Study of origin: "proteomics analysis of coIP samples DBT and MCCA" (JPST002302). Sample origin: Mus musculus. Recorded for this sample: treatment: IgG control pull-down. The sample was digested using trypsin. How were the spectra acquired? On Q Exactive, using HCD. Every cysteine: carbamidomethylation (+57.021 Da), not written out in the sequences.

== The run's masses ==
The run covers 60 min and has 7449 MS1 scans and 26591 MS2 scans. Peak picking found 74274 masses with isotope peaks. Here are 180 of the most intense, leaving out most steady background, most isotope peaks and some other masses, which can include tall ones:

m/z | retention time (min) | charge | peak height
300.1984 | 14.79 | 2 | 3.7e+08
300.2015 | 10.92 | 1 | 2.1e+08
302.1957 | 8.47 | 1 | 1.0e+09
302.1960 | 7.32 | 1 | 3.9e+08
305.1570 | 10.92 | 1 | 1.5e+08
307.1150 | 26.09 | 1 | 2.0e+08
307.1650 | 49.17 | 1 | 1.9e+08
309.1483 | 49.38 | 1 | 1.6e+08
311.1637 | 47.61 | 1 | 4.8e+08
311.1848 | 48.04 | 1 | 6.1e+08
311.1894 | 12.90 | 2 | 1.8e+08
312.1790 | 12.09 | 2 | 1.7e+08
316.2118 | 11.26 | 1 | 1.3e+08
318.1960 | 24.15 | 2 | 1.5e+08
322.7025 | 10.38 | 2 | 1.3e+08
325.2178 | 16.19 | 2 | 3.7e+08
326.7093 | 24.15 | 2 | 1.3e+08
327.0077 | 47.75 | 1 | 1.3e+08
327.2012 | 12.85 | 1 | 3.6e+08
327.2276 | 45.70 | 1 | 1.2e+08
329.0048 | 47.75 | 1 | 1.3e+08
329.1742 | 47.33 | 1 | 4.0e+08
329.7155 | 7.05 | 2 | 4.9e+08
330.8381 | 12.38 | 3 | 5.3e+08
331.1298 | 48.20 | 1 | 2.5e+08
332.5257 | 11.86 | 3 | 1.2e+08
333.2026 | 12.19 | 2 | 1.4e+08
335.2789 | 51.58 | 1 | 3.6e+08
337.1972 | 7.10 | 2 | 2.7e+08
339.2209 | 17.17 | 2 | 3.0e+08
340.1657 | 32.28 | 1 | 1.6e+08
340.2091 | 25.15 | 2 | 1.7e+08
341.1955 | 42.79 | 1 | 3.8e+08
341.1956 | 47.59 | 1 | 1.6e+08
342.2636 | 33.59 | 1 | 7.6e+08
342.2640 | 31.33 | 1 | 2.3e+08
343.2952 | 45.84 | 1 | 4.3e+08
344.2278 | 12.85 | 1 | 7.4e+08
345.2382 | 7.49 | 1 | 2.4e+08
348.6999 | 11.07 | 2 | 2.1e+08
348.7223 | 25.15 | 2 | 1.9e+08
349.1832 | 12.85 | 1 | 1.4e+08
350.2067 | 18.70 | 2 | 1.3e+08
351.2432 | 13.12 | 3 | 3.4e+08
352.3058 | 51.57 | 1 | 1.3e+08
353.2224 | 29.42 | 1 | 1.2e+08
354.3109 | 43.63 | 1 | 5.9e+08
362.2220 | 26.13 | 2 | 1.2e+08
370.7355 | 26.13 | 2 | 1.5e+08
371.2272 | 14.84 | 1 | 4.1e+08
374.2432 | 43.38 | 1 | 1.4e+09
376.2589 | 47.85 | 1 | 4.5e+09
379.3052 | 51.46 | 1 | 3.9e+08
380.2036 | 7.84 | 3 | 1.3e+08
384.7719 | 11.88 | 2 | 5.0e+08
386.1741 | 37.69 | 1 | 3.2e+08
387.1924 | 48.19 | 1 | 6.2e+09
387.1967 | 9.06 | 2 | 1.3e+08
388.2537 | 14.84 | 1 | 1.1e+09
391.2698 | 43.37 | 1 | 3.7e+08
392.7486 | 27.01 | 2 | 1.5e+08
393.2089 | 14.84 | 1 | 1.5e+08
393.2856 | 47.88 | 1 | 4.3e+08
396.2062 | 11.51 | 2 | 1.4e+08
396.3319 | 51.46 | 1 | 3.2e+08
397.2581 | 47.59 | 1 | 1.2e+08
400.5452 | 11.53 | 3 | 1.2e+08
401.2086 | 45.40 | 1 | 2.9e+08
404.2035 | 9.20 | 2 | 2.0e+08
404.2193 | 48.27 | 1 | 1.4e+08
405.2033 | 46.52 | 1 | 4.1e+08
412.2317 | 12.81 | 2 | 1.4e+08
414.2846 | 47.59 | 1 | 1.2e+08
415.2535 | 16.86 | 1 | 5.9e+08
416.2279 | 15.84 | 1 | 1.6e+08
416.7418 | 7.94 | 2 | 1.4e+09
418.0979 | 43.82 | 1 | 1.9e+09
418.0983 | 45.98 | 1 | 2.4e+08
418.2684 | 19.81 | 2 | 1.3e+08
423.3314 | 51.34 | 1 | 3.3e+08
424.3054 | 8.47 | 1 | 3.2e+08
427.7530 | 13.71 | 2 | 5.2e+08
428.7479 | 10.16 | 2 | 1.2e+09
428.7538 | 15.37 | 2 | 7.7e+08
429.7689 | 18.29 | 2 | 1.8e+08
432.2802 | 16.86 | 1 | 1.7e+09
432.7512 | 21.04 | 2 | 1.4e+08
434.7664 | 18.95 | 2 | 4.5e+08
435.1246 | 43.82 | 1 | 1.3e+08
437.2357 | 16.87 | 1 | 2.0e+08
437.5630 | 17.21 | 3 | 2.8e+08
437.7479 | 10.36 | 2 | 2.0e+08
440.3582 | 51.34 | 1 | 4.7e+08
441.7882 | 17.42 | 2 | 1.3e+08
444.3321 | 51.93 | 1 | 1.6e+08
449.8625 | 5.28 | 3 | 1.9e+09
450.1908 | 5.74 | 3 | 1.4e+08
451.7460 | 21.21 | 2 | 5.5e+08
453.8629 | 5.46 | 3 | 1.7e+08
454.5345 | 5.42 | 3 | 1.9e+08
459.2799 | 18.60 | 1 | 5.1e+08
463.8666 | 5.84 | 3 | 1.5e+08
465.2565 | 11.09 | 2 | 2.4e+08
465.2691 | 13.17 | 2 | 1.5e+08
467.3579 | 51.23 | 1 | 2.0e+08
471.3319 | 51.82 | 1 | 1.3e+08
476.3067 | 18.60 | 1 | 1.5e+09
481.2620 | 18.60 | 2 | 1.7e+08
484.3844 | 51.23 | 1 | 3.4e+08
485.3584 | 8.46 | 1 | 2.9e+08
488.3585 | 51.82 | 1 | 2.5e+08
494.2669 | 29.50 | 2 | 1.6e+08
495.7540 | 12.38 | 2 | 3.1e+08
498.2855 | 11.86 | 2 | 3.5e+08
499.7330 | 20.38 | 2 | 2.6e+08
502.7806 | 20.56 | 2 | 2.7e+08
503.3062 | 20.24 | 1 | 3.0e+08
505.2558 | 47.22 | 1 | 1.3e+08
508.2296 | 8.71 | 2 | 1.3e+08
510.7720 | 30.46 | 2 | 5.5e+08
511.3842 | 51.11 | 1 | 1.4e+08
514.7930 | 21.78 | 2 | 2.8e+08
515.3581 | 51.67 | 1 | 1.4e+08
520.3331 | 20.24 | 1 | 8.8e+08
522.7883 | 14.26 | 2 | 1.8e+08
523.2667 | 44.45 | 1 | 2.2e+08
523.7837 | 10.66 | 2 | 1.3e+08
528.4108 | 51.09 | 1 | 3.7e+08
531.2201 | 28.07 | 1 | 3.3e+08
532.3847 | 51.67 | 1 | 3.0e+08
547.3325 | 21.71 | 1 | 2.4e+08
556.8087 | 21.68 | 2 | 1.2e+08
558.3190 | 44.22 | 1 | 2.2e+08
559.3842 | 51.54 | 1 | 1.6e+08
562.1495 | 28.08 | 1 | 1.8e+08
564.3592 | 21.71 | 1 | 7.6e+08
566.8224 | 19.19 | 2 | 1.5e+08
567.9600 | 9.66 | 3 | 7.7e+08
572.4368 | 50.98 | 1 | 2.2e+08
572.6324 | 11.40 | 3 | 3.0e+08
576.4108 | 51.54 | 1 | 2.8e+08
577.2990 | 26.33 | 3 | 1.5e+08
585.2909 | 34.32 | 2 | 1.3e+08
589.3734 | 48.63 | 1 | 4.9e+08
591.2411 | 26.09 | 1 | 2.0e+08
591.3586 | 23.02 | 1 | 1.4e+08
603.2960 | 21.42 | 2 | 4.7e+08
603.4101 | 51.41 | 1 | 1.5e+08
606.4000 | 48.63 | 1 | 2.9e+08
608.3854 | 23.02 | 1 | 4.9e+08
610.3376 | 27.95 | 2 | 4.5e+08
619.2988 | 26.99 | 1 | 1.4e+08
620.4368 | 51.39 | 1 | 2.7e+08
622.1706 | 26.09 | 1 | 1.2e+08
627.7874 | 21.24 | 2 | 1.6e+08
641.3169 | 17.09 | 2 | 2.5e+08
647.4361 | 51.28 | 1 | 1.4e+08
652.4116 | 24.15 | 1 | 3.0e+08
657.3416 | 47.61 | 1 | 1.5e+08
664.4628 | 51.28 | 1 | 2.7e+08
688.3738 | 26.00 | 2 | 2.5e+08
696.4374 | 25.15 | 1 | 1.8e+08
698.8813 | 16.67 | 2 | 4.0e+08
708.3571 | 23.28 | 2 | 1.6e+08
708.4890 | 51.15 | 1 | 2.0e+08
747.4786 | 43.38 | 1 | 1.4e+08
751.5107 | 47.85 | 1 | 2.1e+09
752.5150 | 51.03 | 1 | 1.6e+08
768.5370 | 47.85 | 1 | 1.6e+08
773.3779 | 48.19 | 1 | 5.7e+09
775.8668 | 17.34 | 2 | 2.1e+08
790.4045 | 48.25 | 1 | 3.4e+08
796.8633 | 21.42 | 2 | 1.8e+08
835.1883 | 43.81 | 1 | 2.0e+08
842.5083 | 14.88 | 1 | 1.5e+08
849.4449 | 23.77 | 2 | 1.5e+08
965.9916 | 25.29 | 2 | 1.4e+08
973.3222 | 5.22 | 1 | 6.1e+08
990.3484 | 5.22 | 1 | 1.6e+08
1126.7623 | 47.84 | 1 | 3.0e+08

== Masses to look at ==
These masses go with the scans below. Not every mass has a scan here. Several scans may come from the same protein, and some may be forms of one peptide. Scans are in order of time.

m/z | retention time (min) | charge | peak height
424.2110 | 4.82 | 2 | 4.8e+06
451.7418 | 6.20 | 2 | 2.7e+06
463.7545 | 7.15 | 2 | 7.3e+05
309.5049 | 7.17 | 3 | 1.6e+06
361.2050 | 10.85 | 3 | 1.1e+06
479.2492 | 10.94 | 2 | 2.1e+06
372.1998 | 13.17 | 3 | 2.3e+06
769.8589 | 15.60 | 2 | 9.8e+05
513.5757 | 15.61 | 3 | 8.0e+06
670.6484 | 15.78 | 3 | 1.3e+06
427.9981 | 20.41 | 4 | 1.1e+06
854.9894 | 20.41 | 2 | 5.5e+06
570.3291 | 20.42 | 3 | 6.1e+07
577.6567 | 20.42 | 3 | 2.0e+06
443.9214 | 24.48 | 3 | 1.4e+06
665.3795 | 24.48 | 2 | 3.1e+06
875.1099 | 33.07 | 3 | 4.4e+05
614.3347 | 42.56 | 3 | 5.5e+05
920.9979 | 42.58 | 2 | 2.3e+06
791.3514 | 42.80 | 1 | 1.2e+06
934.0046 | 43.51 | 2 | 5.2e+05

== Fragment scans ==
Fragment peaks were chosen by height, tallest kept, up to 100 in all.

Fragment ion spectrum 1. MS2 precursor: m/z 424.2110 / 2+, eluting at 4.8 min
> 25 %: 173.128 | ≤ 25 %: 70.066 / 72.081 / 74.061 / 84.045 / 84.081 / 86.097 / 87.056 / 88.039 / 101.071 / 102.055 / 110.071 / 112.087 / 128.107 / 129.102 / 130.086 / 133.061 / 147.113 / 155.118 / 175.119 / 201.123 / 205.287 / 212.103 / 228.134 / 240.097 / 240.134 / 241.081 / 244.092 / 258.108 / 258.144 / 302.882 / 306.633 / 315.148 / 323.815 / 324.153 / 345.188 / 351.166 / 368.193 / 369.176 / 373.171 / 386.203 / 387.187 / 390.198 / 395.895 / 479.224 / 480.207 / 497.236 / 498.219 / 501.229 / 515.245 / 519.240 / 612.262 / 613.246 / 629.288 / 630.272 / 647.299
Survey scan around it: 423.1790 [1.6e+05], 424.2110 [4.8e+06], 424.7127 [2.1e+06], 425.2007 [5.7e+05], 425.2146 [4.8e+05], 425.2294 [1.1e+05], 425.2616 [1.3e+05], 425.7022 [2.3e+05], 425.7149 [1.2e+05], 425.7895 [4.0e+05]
Assigned peaks:
72.08,V immonium
74.06,a1
84.05,E-H2O immonium
84.08,K-NH3 immonium
87.06,N immonium
101.07,Q immonium
102.06,E immonium
133.06,y1
173.13,a2
201.12,b2
228.13,int VQ
240.10,int QE-H2O
240.13,int EK-H2O
244.09,y2-H2O
258.11,int QE
258.14,int EK
315.15,y5-H2O++
324.15,y5++
368.19,int QEK-H2O
369.18,int EKE-H2O
373.17,y3-NH3
386.20,int QEK
387.19,int EKE
390.20,y3
501.23,y4-H2O
515.25,int QEKE
519.24,y4
629.29,y5-H2O
630.27,y5-NH3
647.30,y5
Peptide: TVQEKEN (strong)
Protein: Large ribosomal subunit protein uL2 (Rpl8, P62918)

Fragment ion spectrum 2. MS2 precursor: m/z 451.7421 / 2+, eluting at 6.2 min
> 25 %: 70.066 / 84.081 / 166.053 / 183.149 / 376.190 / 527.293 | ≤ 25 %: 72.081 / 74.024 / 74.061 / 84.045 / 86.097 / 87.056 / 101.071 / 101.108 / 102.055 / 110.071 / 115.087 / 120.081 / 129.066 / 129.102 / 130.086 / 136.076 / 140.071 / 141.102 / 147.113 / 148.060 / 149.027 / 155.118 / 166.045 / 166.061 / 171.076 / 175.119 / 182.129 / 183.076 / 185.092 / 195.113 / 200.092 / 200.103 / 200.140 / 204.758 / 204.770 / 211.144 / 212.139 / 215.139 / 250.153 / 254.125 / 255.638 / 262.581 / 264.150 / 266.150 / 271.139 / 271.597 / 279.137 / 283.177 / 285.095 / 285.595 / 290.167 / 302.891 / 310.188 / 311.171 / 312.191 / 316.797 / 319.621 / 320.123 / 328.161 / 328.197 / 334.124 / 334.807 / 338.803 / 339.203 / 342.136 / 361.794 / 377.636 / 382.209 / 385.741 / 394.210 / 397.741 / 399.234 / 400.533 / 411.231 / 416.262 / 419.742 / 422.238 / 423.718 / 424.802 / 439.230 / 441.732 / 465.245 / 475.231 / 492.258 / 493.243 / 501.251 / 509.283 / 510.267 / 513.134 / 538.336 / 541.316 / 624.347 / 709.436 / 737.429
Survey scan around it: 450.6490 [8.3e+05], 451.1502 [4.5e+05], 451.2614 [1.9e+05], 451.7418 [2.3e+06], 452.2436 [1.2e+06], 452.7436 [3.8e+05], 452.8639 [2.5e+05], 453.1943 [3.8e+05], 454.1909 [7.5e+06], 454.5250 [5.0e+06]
Assigned peaks:
70.07,P immonium
84.05,Q-NH3 immonium
84.08,K-NH3 immonium
86.10,L/I immonium
101.07,Q immonium
101.11,a1
102.06,y1-CH4SO
166.05,y1
182.13,b2-H2O
183.15,int PI-CO
200.10,int AQ
200.14,b2
211.14,int PI
215.14,y2-CH4SO
255.64,b5-NH3++
264.15,b5++
271.14,int AQA
279.14,y2
310.19,b3-H2O
311.17,b3-NH3
312.19,y3-CH4SO
328.16,int QAQ
328.20,b3
339.20,int QPI
376.19,y3
382.21,b4-NH3
399.23,b4
419.74,parent-CH4SO++
509.28,b5-H2O
510.27,b5-NH3
527.29,b5
624.35,b6
709.44,a7
737.43,b7
Peptide: KAQAQPIM(+15.99) (very strong)
Protein: ATP synthase peripheral stalk subunit b, mitochondrial (Atp5pb, Q9CQQ7)

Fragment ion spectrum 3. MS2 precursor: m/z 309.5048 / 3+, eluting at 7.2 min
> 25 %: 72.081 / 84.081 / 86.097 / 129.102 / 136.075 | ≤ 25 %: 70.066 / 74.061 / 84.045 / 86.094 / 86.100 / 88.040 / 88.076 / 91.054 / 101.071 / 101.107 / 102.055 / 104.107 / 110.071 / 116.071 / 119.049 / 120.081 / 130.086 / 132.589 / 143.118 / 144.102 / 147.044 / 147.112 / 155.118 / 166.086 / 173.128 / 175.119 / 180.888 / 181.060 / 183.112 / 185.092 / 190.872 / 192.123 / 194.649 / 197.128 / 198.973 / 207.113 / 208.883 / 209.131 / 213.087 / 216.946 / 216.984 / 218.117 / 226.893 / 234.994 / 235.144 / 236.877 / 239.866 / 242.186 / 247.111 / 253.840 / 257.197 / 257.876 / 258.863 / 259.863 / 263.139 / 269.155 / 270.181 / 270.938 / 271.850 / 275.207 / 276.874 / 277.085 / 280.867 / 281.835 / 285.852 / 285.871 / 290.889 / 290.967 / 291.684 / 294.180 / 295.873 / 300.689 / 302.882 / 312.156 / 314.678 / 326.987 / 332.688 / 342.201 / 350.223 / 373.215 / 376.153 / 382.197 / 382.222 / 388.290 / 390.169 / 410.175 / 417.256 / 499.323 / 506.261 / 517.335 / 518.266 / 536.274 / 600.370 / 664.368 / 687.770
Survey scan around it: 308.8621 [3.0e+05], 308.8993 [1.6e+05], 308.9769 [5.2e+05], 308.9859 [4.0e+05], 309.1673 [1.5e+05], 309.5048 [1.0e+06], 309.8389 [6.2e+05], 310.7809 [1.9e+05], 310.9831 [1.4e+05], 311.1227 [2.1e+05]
Assigned peaks:
72.08,V immonium
74.06,y1++
84.05,E-H2O immonium
84.08,K-NH3 immonium
86.10,L/I immonium
101.11,K immonium
102.06,E immonium
129.10,y1-H2O
130.09,y1-NH3
136.08,Y immonium
147.11,y1
194.65,y3++
235.14,a2
242.19,int LK
247.11,int VM(+15.99)
257.20,y2-H2O
263.14,b2
275.21,y2
277.09,int M(+15.99)E
300.69,y5-CH4SO++
332.69,y5++
350.22,y6-CH4SO++
373.22,y6-H2O++
376.15,int VM(+15.99)E
382.22,y6++
388.29,y3
390.17,int M(+15.99)EL
410.18,b3
499.32,y4-H2O
517.34,y4
518.27,int M(+15.99)ELK
600.37,y5-CH4SO
664.37,y5
Peptide: YVM(+15.99)ELKK (very strong)
Protein: Immunoglobulin lambda variable 3 (Iglv3, A0A0B4J1K5)

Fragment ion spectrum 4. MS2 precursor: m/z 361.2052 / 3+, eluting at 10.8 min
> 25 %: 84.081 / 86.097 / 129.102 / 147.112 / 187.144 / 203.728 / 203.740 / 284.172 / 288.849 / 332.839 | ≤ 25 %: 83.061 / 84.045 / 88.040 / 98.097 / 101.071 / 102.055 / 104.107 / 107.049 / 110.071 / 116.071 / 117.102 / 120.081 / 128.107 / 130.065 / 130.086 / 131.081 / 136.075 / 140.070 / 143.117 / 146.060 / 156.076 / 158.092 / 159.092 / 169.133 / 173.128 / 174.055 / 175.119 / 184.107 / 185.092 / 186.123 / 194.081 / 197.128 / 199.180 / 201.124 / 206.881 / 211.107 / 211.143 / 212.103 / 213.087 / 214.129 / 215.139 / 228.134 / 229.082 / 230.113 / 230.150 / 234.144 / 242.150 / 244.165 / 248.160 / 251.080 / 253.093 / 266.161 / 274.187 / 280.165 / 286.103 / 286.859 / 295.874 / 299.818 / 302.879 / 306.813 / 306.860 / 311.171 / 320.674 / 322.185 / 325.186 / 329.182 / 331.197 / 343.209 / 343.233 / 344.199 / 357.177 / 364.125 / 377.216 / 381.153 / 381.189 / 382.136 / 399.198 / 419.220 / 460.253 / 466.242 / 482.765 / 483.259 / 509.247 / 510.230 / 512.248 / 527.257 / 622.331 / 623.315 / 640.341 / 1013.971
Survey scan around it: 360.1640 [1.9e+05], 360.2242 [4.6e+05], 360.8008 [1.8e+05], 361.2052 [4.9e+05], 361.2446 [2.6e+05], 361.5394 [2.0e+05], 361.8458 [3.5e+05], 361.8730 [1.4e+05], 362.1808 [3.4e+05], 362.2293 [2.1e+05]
Assigned peaks:
84.05,Q-NH3 immonium
84.08,K-NH3 immonium
86.10,L/I immonium
88.04,D immonium
101.07,Q immonium
110.07,H immonium
129.10,y1-H2O
130.09,y1-NH3
147.11,y1
211.11,b2-NH3
228.13,b2
266.16,y2-H2O
284.17,y2
311.17,b3-H2O
320.67,y5++
329.18,b3
357.18,int LQD
377.22,y6++
381.15,int QDH
381.19,y3-H2O
399.20,y3
482.77,y8-H2O++
483.26,y8-NH3++
509.25,y4-H2O
510.23,y4-NH3
527.26,y4
622.33,y5-H2O
623.32,y5-NH3
640.34,y5
Peptide: VQTLLQDHK (very strong)
Protein: Mitochondrial nicotinamide adenine dinucleotide transporter SLC25A51 (Slc25a51, Q5HZI9)

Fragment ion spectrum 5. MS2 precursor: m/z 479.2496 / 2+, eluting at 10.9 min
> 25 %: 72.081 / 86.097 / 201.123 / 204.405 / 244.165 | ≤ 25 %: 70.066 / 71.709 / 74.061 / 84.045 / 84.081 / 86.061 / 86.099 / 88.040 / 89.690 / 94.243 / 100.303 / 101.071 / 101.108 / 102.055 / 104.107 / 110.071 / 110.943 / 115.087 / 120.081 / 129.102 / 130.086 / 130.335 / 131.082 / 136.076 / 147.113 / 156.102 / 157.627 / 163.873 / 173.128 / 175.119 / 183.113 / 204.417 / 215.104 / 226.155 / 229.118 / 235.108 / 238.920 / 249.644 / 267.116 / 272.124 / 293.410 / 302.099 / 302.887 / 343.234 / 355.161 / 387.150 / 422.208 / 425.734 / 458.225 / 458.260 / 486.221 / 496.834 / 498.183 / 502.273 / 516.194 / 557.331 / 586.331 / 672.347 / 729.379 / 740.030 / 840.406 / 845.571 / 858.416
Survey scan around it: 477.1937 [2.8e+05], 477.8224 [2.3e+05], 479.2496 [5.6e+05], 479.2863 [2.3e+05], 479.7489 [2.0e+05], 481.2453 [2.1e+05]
Assigned peaks:
70.07,P immonium
72.08,V immonium
84.05,E-H2O immonium
84.08,K-NH3 immonium
88.04,D immonium
101.11,K immonium
102.06,E immonium
129.10,y1-H2O
130.09,y1-NH3
147.11,y1
201.12,a2
215.10,int DV
226.16,y2-H2O
229.12,b2
244.17,y2
272.12,int GDV
302.10,int EGD
343.23,y3
387.15,int GDVD
458.26,y4
557.33,y5
729.38,y7
840.41,y8-H2O
858.42,y8
Peptide: VEGDVDVPK (very strong)
Protein: Gasdermin-A (Gsdma, Q9EST1)

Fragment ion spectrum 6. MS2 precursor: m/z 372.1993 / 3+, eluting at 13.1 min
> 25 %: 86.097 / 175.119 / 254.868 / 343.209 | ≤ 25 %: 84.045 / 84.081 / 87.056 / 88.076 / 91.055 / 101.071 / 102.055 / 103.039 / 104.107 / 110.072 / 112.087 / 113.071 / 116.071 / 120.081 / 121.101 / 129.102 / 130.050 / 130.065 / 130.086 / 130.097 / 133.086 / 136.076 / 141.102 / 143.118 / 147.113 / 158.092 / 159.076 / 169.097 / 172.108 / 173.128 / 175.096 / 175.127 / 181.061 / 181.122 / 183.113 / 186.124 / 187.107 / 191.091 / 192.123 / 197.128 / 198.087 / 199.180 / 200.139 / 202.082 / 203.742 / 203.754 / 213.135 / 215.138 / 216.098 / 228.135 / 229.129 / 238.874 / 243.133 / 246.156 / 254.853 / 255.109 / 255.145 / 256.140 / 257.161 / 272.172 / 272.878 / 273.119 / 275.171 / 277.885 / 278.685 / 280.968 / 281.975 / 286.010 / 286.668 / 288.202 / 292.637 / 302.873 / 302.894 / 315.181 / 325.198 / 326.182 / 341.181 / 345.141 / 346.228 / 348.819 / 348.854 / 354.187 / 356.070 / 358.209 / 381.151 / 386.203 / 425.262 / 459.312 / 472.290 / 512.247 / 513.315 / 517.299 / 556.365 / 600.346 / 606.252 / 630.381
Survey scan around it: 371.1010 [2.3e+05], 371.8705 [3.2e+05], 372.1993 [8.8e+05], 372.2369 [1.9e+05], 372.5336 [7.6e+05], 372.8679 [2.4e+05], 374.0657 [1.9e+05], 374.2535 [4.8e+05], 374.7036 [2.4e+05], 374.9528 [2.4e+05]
Assigned peaks:
84.05,E-H2O immonium
86.10,L/I immonium
87.06,N immonium
102.06,E immonium
112.09,R-NH3 immonium
141.10,int PA-CO
158.09,y1-NH3
159.08,b2
169.10,int PA
172.11,y3++
175.12,y1
200.14,int NL-CO
202.08,int SN
215.14,int LE-CO
228.14,int NL
229.13,y2-NH3
243.13,int LE
246.16,y2
255.11,b3-H2O
257.16,y5++
273.12,b3
325.20,y3-H2O
326.18,y3-NH3
343.21,y3
358.21,a4
386.20,b4
513.32,y5
600.35,y6
Peptide: ASNLESGIPAR (very strong)
Protein: Ig kappa chain V-III region PC 3741/TEPC 111 (P01660)

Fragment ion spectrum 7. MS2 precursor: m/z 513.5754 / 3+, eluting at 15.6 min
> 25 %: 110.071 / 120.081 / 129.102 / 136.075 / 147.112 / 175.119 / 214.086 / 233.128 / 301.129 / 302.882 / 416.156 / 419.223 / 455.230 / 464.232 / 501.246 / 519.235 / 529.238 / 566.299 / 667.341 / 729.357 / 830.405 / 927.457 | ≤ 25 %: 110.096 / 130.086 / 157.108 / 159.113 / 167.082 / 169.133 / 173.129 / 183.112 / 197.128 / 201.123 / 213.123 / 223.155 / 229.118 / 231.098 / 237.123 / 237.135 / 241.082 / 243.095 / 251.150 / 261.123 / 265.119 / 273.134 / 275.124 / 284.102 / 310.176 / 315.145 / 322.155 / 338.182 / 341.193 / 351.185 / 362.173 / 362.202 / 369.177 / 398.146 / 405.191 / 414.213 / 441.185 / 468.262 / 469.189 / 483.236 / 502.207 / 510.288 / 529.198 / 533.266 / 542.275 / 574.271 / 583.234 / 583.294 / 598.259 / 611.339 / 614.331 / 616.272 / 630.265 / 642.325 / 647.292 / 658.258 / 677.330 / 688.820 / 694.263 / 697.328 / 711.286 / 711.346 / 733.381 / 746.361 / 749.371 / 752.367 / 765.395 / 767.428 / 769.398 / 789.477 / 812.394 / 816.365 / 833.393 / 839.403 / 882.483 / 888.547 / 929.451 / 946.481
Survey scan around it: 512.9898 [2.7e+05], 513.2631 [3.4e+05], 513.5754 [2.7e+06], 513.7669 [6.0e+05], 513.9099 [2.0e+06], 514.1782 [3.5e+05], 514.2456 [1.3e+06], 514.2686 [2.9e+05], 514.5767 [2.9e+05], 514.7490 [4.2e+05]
Assigned peaks:
110.07,H immonium
136.08,Y immonium
157.11,y1-H2O
175.12,y1
201.12,a2
229.12,b2
265.12,b4++
322.16,y2
338.18,int HIS
405.19,y3-CH4SO
414.21,int YHI
416.16,int DYH
469.19,y3
501.25,a4
519.24,y4-CH4SO
529.24,b4
542.28,y9-CH4SO++
574.27,y9++
583.23,y4
614.33,a5
642.33,b5
647.29,y10-NH3++
694.26,y5-NH3
711.29,y5
711.35,b6-H2O
729.36,b6
746.36,y6-CH4SO
833.39,y7-CH4SO
946.48,y8-CH4SO
Peptide: LDYHISVQNM(+15.99)M(+15.99)R (very strong)
Protein: ATP synthase peripheral stalk subunit b, mitochondrial (Atp5pb, Q9CQQ7)

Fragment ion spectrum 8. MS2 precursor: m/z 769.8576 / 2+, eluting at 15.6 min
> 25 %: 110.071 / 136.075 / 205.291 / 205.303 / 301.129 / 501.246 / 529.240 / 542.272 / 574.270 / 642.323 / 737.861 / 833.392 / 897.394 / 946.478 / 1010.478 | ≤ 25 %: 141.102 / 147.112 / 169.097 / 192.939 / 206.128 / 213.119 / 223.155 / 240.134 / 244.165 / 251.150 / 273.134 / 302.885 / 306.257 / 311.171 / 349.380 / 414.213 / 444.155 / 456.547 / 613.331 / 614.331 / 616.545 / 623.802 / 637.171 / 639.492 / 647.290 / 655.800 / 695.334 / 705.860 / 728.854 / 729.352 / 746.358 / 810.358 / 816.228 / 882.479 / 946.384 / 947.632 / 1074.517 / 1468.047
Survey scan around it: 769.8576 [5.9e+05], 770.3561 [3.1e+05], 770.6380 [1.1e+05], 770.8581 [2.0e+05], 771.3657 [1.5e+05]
Assigned peaks:
110.07,H immonium
136.08,Y immonium
414.21,int YHI
501.25,a4
529.24,b4
574.27,y9++
614.33,a5
642.32,b5
647.29,y10-NH3++
655.80,y10++
729.35,b6
810.36,y6
897.39,y7
1010.48,y8
Peptide: LDYHISVQNM(+31.99)MR (very weak); LDYHISVQNMM(+31.99)R (very weak)
Protein: ATP synthase peripheral stalk subunit b, mitochondrial (Atp5pb, Q9CQQ7), if the peptide is right

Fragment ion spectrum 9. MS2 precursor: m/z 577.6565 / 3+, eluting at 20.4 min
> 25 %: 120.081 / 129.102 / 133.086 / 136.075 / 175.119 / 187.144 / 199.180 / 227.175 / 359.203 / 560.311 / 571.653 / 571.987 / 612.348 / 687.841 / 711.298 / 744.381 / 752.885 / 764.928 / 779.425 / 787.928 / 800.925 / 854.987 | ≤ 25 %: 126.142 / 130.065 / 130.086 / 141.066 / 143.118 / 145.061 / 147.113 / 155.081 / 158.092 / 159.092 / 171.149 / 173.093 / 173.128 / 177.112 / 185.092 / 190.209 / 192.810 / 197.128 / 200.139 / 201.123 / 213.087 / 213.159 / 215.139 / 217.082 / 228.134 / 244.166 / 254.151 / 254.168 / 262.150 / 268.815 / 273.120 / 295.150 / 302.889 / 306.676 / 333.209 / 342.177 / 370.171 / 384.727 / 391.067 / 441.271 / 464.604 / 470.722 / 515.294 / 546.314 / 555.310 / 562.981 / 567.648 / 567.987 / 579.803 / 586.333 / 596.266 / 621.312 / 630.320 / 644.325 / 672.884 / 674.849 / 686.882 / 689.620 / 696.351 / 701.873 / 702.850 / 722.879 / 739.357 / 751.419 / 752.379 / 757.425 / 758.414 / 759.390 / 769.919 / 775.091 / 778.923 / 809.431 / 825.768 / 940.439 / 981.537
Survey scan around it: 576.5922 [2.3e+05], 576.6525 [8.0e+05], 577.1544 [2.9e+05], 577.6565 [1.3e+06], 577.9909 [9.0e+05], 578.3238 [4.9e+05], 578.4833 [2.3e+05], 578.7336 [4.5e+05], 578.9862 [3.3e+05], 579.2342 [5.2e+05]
Assigned peaks:
155.08,int PG
158.09,y1-NH3
173.13,int IS-CO
175.12,y1
185.09,int PS
187.14,int TL-CO
197.13,int VP
199.18,a2
201.12,int IS
215.14,int TL
227.18,b2
254.15,int PGV
262.15,y2
273.12,int GNT
306.68,y6++
342.18,y3-NH3
359.20,y3
384.73,y7++
441.27,y8++
515.29,y5
560.31,b10++
571.65,parent-H2O+++
571.99,parent-NH3+++
612.35,y6
644.33,y12-NH3++
686.88,b13++
687.84,y13-NH3++
696.35,y13++
744.38,y14-NH3++
751.42,y7-NH3
752.89,y14++
769.92,b15-H2O++
778.92,b15++
800.93,y15-NH3++
809.43,y15++
Peptide: LLISEGNTLRPGVPSR and a sodium ion in place of a proton (+21.982 Da), position not fixed by the fragments (strong)
Protein: Immunoglobulin kappa variable 17-121 (Igkv17-121, A0A0G2JFA8)

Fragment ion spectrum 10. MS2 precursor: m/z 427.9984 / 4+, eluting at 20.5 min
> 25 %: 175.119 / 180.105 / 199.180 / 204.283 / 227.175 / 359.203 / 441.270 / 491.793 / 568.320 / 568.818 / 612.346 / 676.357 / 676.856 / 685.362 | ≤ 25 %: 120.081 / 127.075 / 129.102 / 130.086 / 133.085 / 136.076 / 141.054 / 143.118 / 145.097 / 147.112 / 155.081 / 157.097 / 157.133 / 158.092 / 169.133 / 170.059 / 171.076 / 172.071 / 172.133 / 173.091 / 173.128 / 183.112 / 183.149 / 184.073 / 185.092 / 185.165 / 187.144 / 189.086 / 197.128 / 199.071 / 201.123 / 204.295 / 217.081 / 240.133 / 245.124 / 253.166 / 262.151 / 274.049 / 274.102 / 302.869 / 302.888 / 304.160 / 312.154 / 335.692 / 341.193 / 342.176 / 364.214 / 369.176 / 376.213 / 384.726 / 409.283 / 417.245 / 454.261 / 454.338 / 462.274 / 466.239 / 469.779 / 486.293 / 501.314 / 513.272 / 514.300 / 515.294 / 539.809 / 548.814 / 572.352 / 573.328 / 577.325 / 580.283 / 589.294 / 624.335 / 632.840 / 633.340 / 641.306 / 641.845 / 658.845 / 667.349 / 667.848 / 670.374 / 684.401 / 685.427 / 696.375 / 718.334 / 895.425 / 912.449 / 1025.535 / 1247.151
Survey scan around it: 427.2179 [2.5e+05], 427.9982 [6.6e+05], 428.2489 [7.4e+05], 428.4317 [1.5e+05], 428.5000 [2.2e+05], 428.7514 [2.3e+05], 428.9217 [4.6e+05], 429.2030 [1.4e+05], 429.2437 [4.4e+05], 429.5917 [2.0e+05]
Compared with scan 9, this peptide measures about 21.98 Da lighter. The peaks in common include scan 9's b2, y1, y2, y3, y5, y6, y7++ and y8++. Shifted by that mass, divided by the ion's charge: that scan's y13++ to 685.36.
Assigned peaks:
129.10,int GV-CO
155.08,int PG
157.10,int GV
158.09,y1-NH3
169.13,int VP-CO
172.07,int GN
173.13,int IS-CO
175.12,y1
180.11,y3++
183.11,int IS-H2O
185.09,int PS
189.09,int SE-CO
197.13,int VP
199.07,int SE-H2O
199.18,a2
201.12,int IS
217.08,int SE
227.18,b2
245.12,y2-NH3
262.15,y2
274.10,int SEG
341.19,y3-H2O
342.18,y3-NH3
359.20,y3
376.21,y7-NH3++
384.73,y7++
409.28,b4-H2O
441.27,y8++
491.79,y9++
515.29,y5
539.81,y10-H2O++
548.81,y10++
568.32,y11-H2O++
568.82,y11-H2O++ iso1
577.33,y11++
612.35,y6
632.84,y12-H2O++
633.34,y12-H2O++ iso1
641.85,y12++
676.36,y13-H2O++
676.86,y13-H2O++ iso1
685.36,y13++
Peptide: LLISEGNTLRPGVPSR (very strong)
Protein: Immunoglobulin kappa variable 17-121 (Igkv17-121, A0A0G2JFA8)

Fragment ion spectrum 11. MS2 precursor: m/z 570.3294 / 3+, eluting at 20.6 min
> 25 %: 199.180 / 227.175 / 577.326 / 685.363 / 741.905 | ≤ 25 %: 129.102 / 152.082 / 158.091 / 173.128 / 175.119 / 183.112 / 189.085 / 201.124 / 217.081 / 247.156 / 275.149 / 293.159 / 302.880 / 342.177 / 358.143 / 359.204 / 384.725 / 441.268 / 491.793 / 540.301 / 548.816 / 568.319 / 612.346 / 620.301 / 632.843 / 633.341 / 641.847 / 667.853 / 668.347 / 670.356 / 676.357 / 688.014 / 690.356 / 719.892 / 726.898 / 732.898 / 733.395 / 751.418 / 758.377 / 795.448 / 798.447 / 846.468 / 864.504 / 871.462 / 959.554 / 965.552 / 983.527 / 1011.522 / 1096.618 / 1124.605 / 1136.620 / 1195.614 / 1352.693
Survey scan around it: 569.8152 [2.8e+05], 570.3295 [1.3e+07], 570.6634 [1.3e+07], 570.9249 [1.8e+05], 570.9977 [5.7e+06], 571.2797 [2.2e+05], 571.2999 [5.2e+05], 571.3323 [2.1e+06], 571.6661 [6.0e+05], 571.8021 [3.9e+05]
The same neutral mass as scan 10, in a different charge state and at about the same time. Shared peaks include that scan's y6, y7++, y8++, y9++, y10++, y11++, y12++ and y13++.
Assigned peaks:
158.09,y1-NH3
173.13,int IS-CO
175.12,y1
183.11,int IS-H2O
189.09,int SE-CO
199.18,a2
201.12,int IS
217.08,int SE
227.18,b2
342.18,y3-NH3
359.20,y3
384.73,y7++
441.27,y8++
491.79,y9++
540.30,y10-NH3++
548.82,y10++
568.32,y11-H2O++
577.33,y11++
612.35,y6
632.84,y12-H2O++
633.34,y12-H2O++ iso1
641.85,y12++
676.36,y13-H2O++
685.36,y13++
732.90,y14-H2O++
733.40,y14-NH3++
741.91,y14++
751.42,y7-NH3
798.45,y15++
864.50,y8-NH3
965.55,y9-NH3
1096.62,y10
1136.62,y11-NH3
1352.69,y13-NH3
Peptide: LLISEGNTLRPGVPSR (very strong)
Protein: Immunoglobulin kappa variable 17-121 (Igkv17-121, A0A0G2JFA8)

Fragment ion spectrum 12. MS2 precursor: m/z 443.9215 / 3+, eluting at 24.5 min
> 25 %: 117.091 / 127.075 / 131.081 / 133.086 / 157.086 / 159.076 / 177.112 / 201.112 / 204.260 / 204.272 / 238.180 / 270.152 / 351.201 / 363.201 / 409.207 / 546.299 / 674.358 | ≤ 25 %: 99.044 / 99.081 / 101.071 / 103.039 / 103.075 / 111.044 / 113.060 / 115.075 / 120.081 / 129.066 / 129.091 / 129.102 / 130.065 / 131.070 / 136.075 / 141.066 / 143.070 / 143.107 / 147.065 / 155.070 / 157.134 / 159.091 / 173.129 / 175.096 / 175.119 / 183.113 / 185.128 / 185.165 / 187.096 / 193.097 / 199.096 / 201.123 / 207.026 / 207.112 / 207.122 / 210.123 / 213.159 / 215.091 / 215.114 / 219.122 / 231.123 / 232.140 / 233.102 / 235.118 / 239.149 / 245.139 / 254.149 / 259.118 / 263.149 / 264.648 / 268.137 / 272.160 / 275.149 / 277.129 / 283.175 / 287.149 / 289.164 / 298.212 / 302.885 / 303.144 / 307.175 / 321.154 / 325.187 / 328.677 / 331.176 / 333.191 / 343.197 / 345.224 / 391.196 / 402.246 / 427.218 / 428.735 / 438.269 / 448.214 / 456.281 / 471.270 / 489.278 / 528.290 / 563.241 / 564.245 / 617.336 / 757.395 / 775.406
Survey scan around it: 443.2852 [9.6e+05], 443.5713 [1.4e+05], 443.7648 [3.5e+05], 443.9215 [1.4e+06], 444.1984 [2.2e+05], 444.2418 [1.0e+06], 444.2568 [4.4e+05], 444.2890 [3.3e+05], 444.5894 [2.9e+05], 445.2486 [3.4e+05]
Assigned peaks:
131.08,a2
141.07,b2-H2O
159.08,b2
175.12,y1
215.11,y2-NH3
232.14,y2
254.15,b3-H2O
264.65,y6-H2O++
272.16,b3
298.21,int LAL
325.19,b4-H2O
328.68,y8-H2O++
343.20,b4
345.22,y3
402.25,y4
428.74,y10-H2O++
438.27,b5-H2O
456.28,b5
471.27,y5-H2O
489.28,y5
528.29,y6-H2O
546.30,y6
617.34,y7
674.36,y8
757.40,y9-H2O
775.41,y9
Peptide: SALALVTGAGSGIGR (very strong)
Protein: (3R)-3-hydroxyacyl-CoA dehydrogenase (Hsd17b8, P50171)

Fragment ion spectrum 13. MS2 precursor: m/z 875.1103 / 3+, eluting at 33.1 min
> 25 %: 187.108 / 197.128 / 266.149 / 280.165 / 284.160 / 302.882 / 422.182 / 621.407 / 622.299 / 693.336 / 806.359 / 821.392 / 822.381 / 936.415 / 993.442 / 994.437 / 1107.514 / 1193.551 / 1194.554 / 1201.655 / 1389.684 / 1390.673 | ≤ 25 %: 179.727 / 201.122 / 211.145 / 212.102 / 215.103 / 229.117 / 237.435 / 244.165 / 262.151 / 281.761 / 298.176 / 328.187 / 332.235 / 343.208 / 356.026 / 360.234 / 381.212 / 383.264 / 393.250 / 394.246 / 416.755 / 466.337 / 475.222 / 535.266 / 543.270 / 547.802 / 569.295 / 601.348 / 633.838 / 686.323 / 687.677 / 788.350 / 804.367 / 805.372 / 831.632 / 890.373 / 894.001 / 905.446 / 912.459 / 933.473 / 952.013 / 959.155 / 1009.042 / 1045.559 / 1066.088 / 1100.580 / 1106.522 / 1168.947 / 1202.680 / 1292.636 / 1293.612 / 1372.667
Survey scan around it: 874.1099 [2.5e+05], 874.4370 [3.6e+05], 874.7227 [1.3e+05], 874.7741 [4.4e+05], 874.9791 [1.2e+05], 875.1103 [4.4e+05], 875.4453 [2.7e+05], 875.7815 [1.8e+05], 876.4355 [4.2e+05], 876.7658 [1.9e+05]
Assigned peaks:
266.15,int PVS-H2O
280.17,int PLS-H2O
284.16,int PVS
298.18,int PLS
422.18,y3
535.27,y4
569.30,int PVSLGD
622.30,y5
693.34,y6
804.37,y7-NH3
805.37,y7-NH3 iso1
821.39,y7
936.42,y8
993.44,y9
994.44,y9 iso1
1106.52,y10
1193.55,y11
1194.55,y11 iso1
1292.64,y12
1372.67,y13-NH3
1389.68,y13
Peptide: DFLM(+15.99)AQTPLSLPVSLGDQASISCR via the M+1 peak (moderate); DFLMAQTP(+15.99)LSLPVSLGDQASISCR via the M+1 peak (very weak)
Protein: Anti-HIV fusion peptide monocolonal anitbody light chain vFP1.01 (A0A2S0DFH6)

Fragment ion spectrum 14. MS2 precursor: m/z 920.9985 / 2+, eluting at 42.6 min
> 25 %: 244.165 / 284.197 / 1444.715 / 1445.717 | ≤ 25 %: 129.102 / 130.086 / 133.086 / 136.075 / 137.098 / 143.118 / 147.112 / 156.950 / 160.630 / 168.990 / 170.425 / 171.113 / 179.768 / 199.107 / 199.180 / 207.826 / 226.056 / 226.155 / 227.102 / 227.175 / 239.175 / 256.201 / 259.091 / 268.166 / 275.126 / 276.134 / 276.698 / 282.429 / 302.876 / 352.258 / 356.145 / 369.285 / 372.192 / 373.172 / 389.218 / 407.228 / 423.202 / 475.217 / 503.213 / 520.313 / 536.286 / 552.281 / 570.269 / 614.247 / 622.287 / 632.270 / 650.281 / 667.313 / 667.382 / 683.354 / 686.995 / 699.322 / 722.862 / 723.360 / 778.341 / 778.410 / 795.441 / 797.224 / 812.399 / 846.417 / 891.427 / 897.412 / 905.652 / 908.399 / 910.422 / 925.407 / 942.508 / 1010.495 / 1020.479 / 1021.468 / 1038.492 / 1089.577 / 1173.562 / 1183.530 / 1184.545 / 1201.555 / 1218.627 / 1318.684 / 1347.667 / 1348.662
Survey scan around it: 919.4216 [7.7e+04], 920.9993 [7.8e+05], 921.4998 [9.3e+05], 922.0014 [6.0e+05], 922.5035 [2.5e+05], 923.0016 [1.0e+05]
Assigned peaks:
129.10,y1-H2O
130.09,y1-NH3
136.08,Y immonium
143.12,a2
147.11,y1
171.11,b2
199.11,int PE-CO
199.18,int LI-CO
226.16,y2-H2O
227.10,int PE
227.18,int LI
244.17,y2
256.20,a3
259.09,int EE
276.13,int FQ
284.20,b3
356.15,int PEE
389.22,y3-H2O
407.23,y3
423.20,int FFQ
503.21,int PEEF
520.31,y4
536.29,int FQFL
552.28,int QFLY
570.27,int FFQF
650.28,int PEEFF
667.38,y5
722.86,y11++
723.36,y11++ iso1
778.34,int PEEFFQ
778.41,y6-NH3
795.44,y6
942.51,y7
1089.58,y8
1218.63,y9
1347.67,y10
1348.66,y10 iso1
1444.72,y11
1445.72,y11 iso1
Peptide: LGLIPEEFFQFLYPK (very strong)
Protein: ATP synthase peripheral stalk subunit b, mitochondrial (Atp5pb, Q9CQQ7)

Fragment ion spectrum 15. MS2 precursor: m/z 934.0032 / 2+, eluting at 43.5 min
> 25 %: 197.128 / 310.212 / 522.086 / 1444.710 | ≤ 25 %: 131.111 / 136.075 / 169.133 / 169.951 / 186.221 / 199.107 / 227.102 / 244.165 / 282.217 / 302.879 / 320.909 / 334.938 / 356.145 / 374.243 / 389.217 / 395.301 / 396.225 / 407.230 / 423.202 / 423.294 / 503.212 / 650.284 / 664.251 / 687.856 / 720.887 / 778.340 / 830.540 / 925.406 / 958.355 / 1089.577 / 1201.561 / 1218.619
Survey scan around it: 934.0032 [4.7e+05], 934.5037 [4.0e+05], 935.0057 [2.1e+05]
Relative to scan 14, the neutral mass is about 26.01 Da heavier. Recurring here: that scan's y2, y3, y8, y9 and y11. Moved by the same mass: scan 14's b2 to 197.13, b3 to 310.21.
Assigned peaks:
136.08,Y immonium
169.13,a2
197.13,b2
199.11,int PE-CO
227.10,int PE
244.17,y2
282.22,a3
310.21,b3
356.15,int PEE
389.22,y3-H2O
395.30,a4
407.23,y3
423.20,int FFQ
423.29,b4
503.21,int PEEF
650.28,int PEEFF
778.34,int PEEFFQ
1089.58,y8
1218.62,y9
1444.71,y11
Peptide: (+26.02)-LGLIPEEFFQFLYPK (strong)
Protein: ATP synthase peripheral stalk subunit b, mitochondrial (Atp5pb, Q9CQQ7)

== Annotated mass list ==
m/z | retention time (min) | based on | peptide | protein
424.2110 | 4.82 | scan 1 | TVQEKEN | Rpl8
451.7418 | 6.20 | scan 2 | KAQAQPIM(+15.99) | Atp5pb
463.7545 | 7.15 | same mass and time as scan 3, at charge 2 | YVM(+15.99)ELKK | Iglv3
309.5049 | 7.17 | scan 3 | YVM(+15.99)ELKK | Iglv3
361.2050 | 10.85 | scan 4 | VQTLLQDHK | Slc25a51
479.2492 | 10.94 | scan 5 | VEGDVDVPK | Gsdma
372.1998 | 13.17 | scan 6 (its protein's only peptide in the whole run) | ASNLESGIPAR | Ig kappa chain V-III region PC 3741/TEPC 111 (P01660) (rests on one peptide)
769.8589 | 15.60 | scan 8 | LDYHISVQNM(+31.99)MR (only a guess) | Atp5pb, if the peptide is right
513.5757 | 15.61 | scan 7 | LDYHISVQNM(+15.99)M(+15.99)R | Atp5pb
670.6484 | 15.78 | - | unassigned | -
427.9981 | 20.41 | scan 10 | LLISEGNTLRPGVPSR | Igkv17-121
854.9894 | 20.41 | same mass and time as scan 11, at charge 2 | LLISEGNTLRPGVPSR | Igkv17-121
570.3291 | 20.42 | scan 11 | LLISEGNTLRPGVPSR | Igkv17-121
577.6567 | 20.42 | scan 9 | LLISEGNTLRPGVPSR with a sodium ion in place of a proton (+21.982 Da); the site is not settled | Igkv17-121
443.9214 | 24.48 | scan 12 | SALALVTGAGSGIGR | Hsd17b8
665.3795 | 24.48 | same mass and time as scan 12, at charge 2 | SALALVTGAGSGIGR | Hsd17b8
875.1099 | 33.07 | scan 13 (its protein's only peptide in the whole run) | DFLM(+15.99)AQTPLSLPVSLGDQASISCR via the M+1 peak (site uncertain) | Anti-HIV fusion peptide monocolonal anitbody light chain vFP1.01 (A0A2S0DFH6) (rests on one peptide)
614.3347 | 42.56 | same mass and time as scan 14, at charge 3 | LGLIPEEFFQFLYPK | Atp5pb
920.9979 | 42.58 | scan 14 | LGLIPEEFFQFLYPK | Atp5pb
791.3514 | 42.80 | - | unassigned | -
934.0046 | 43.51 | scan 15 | (+26.02)-LGLIPEEFFQFLYPK | Atp5pb

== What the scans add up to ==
- Scans 2, 7, 14 and 15: 3 peptides of ATP synthase peripheral stalk subunit b, mitochondrial (Atp5pb, Q9CQQ7). These scans cover residues 56-70, 197-208 and 249-256 of its 256 residues. Scan 8 may belong here too.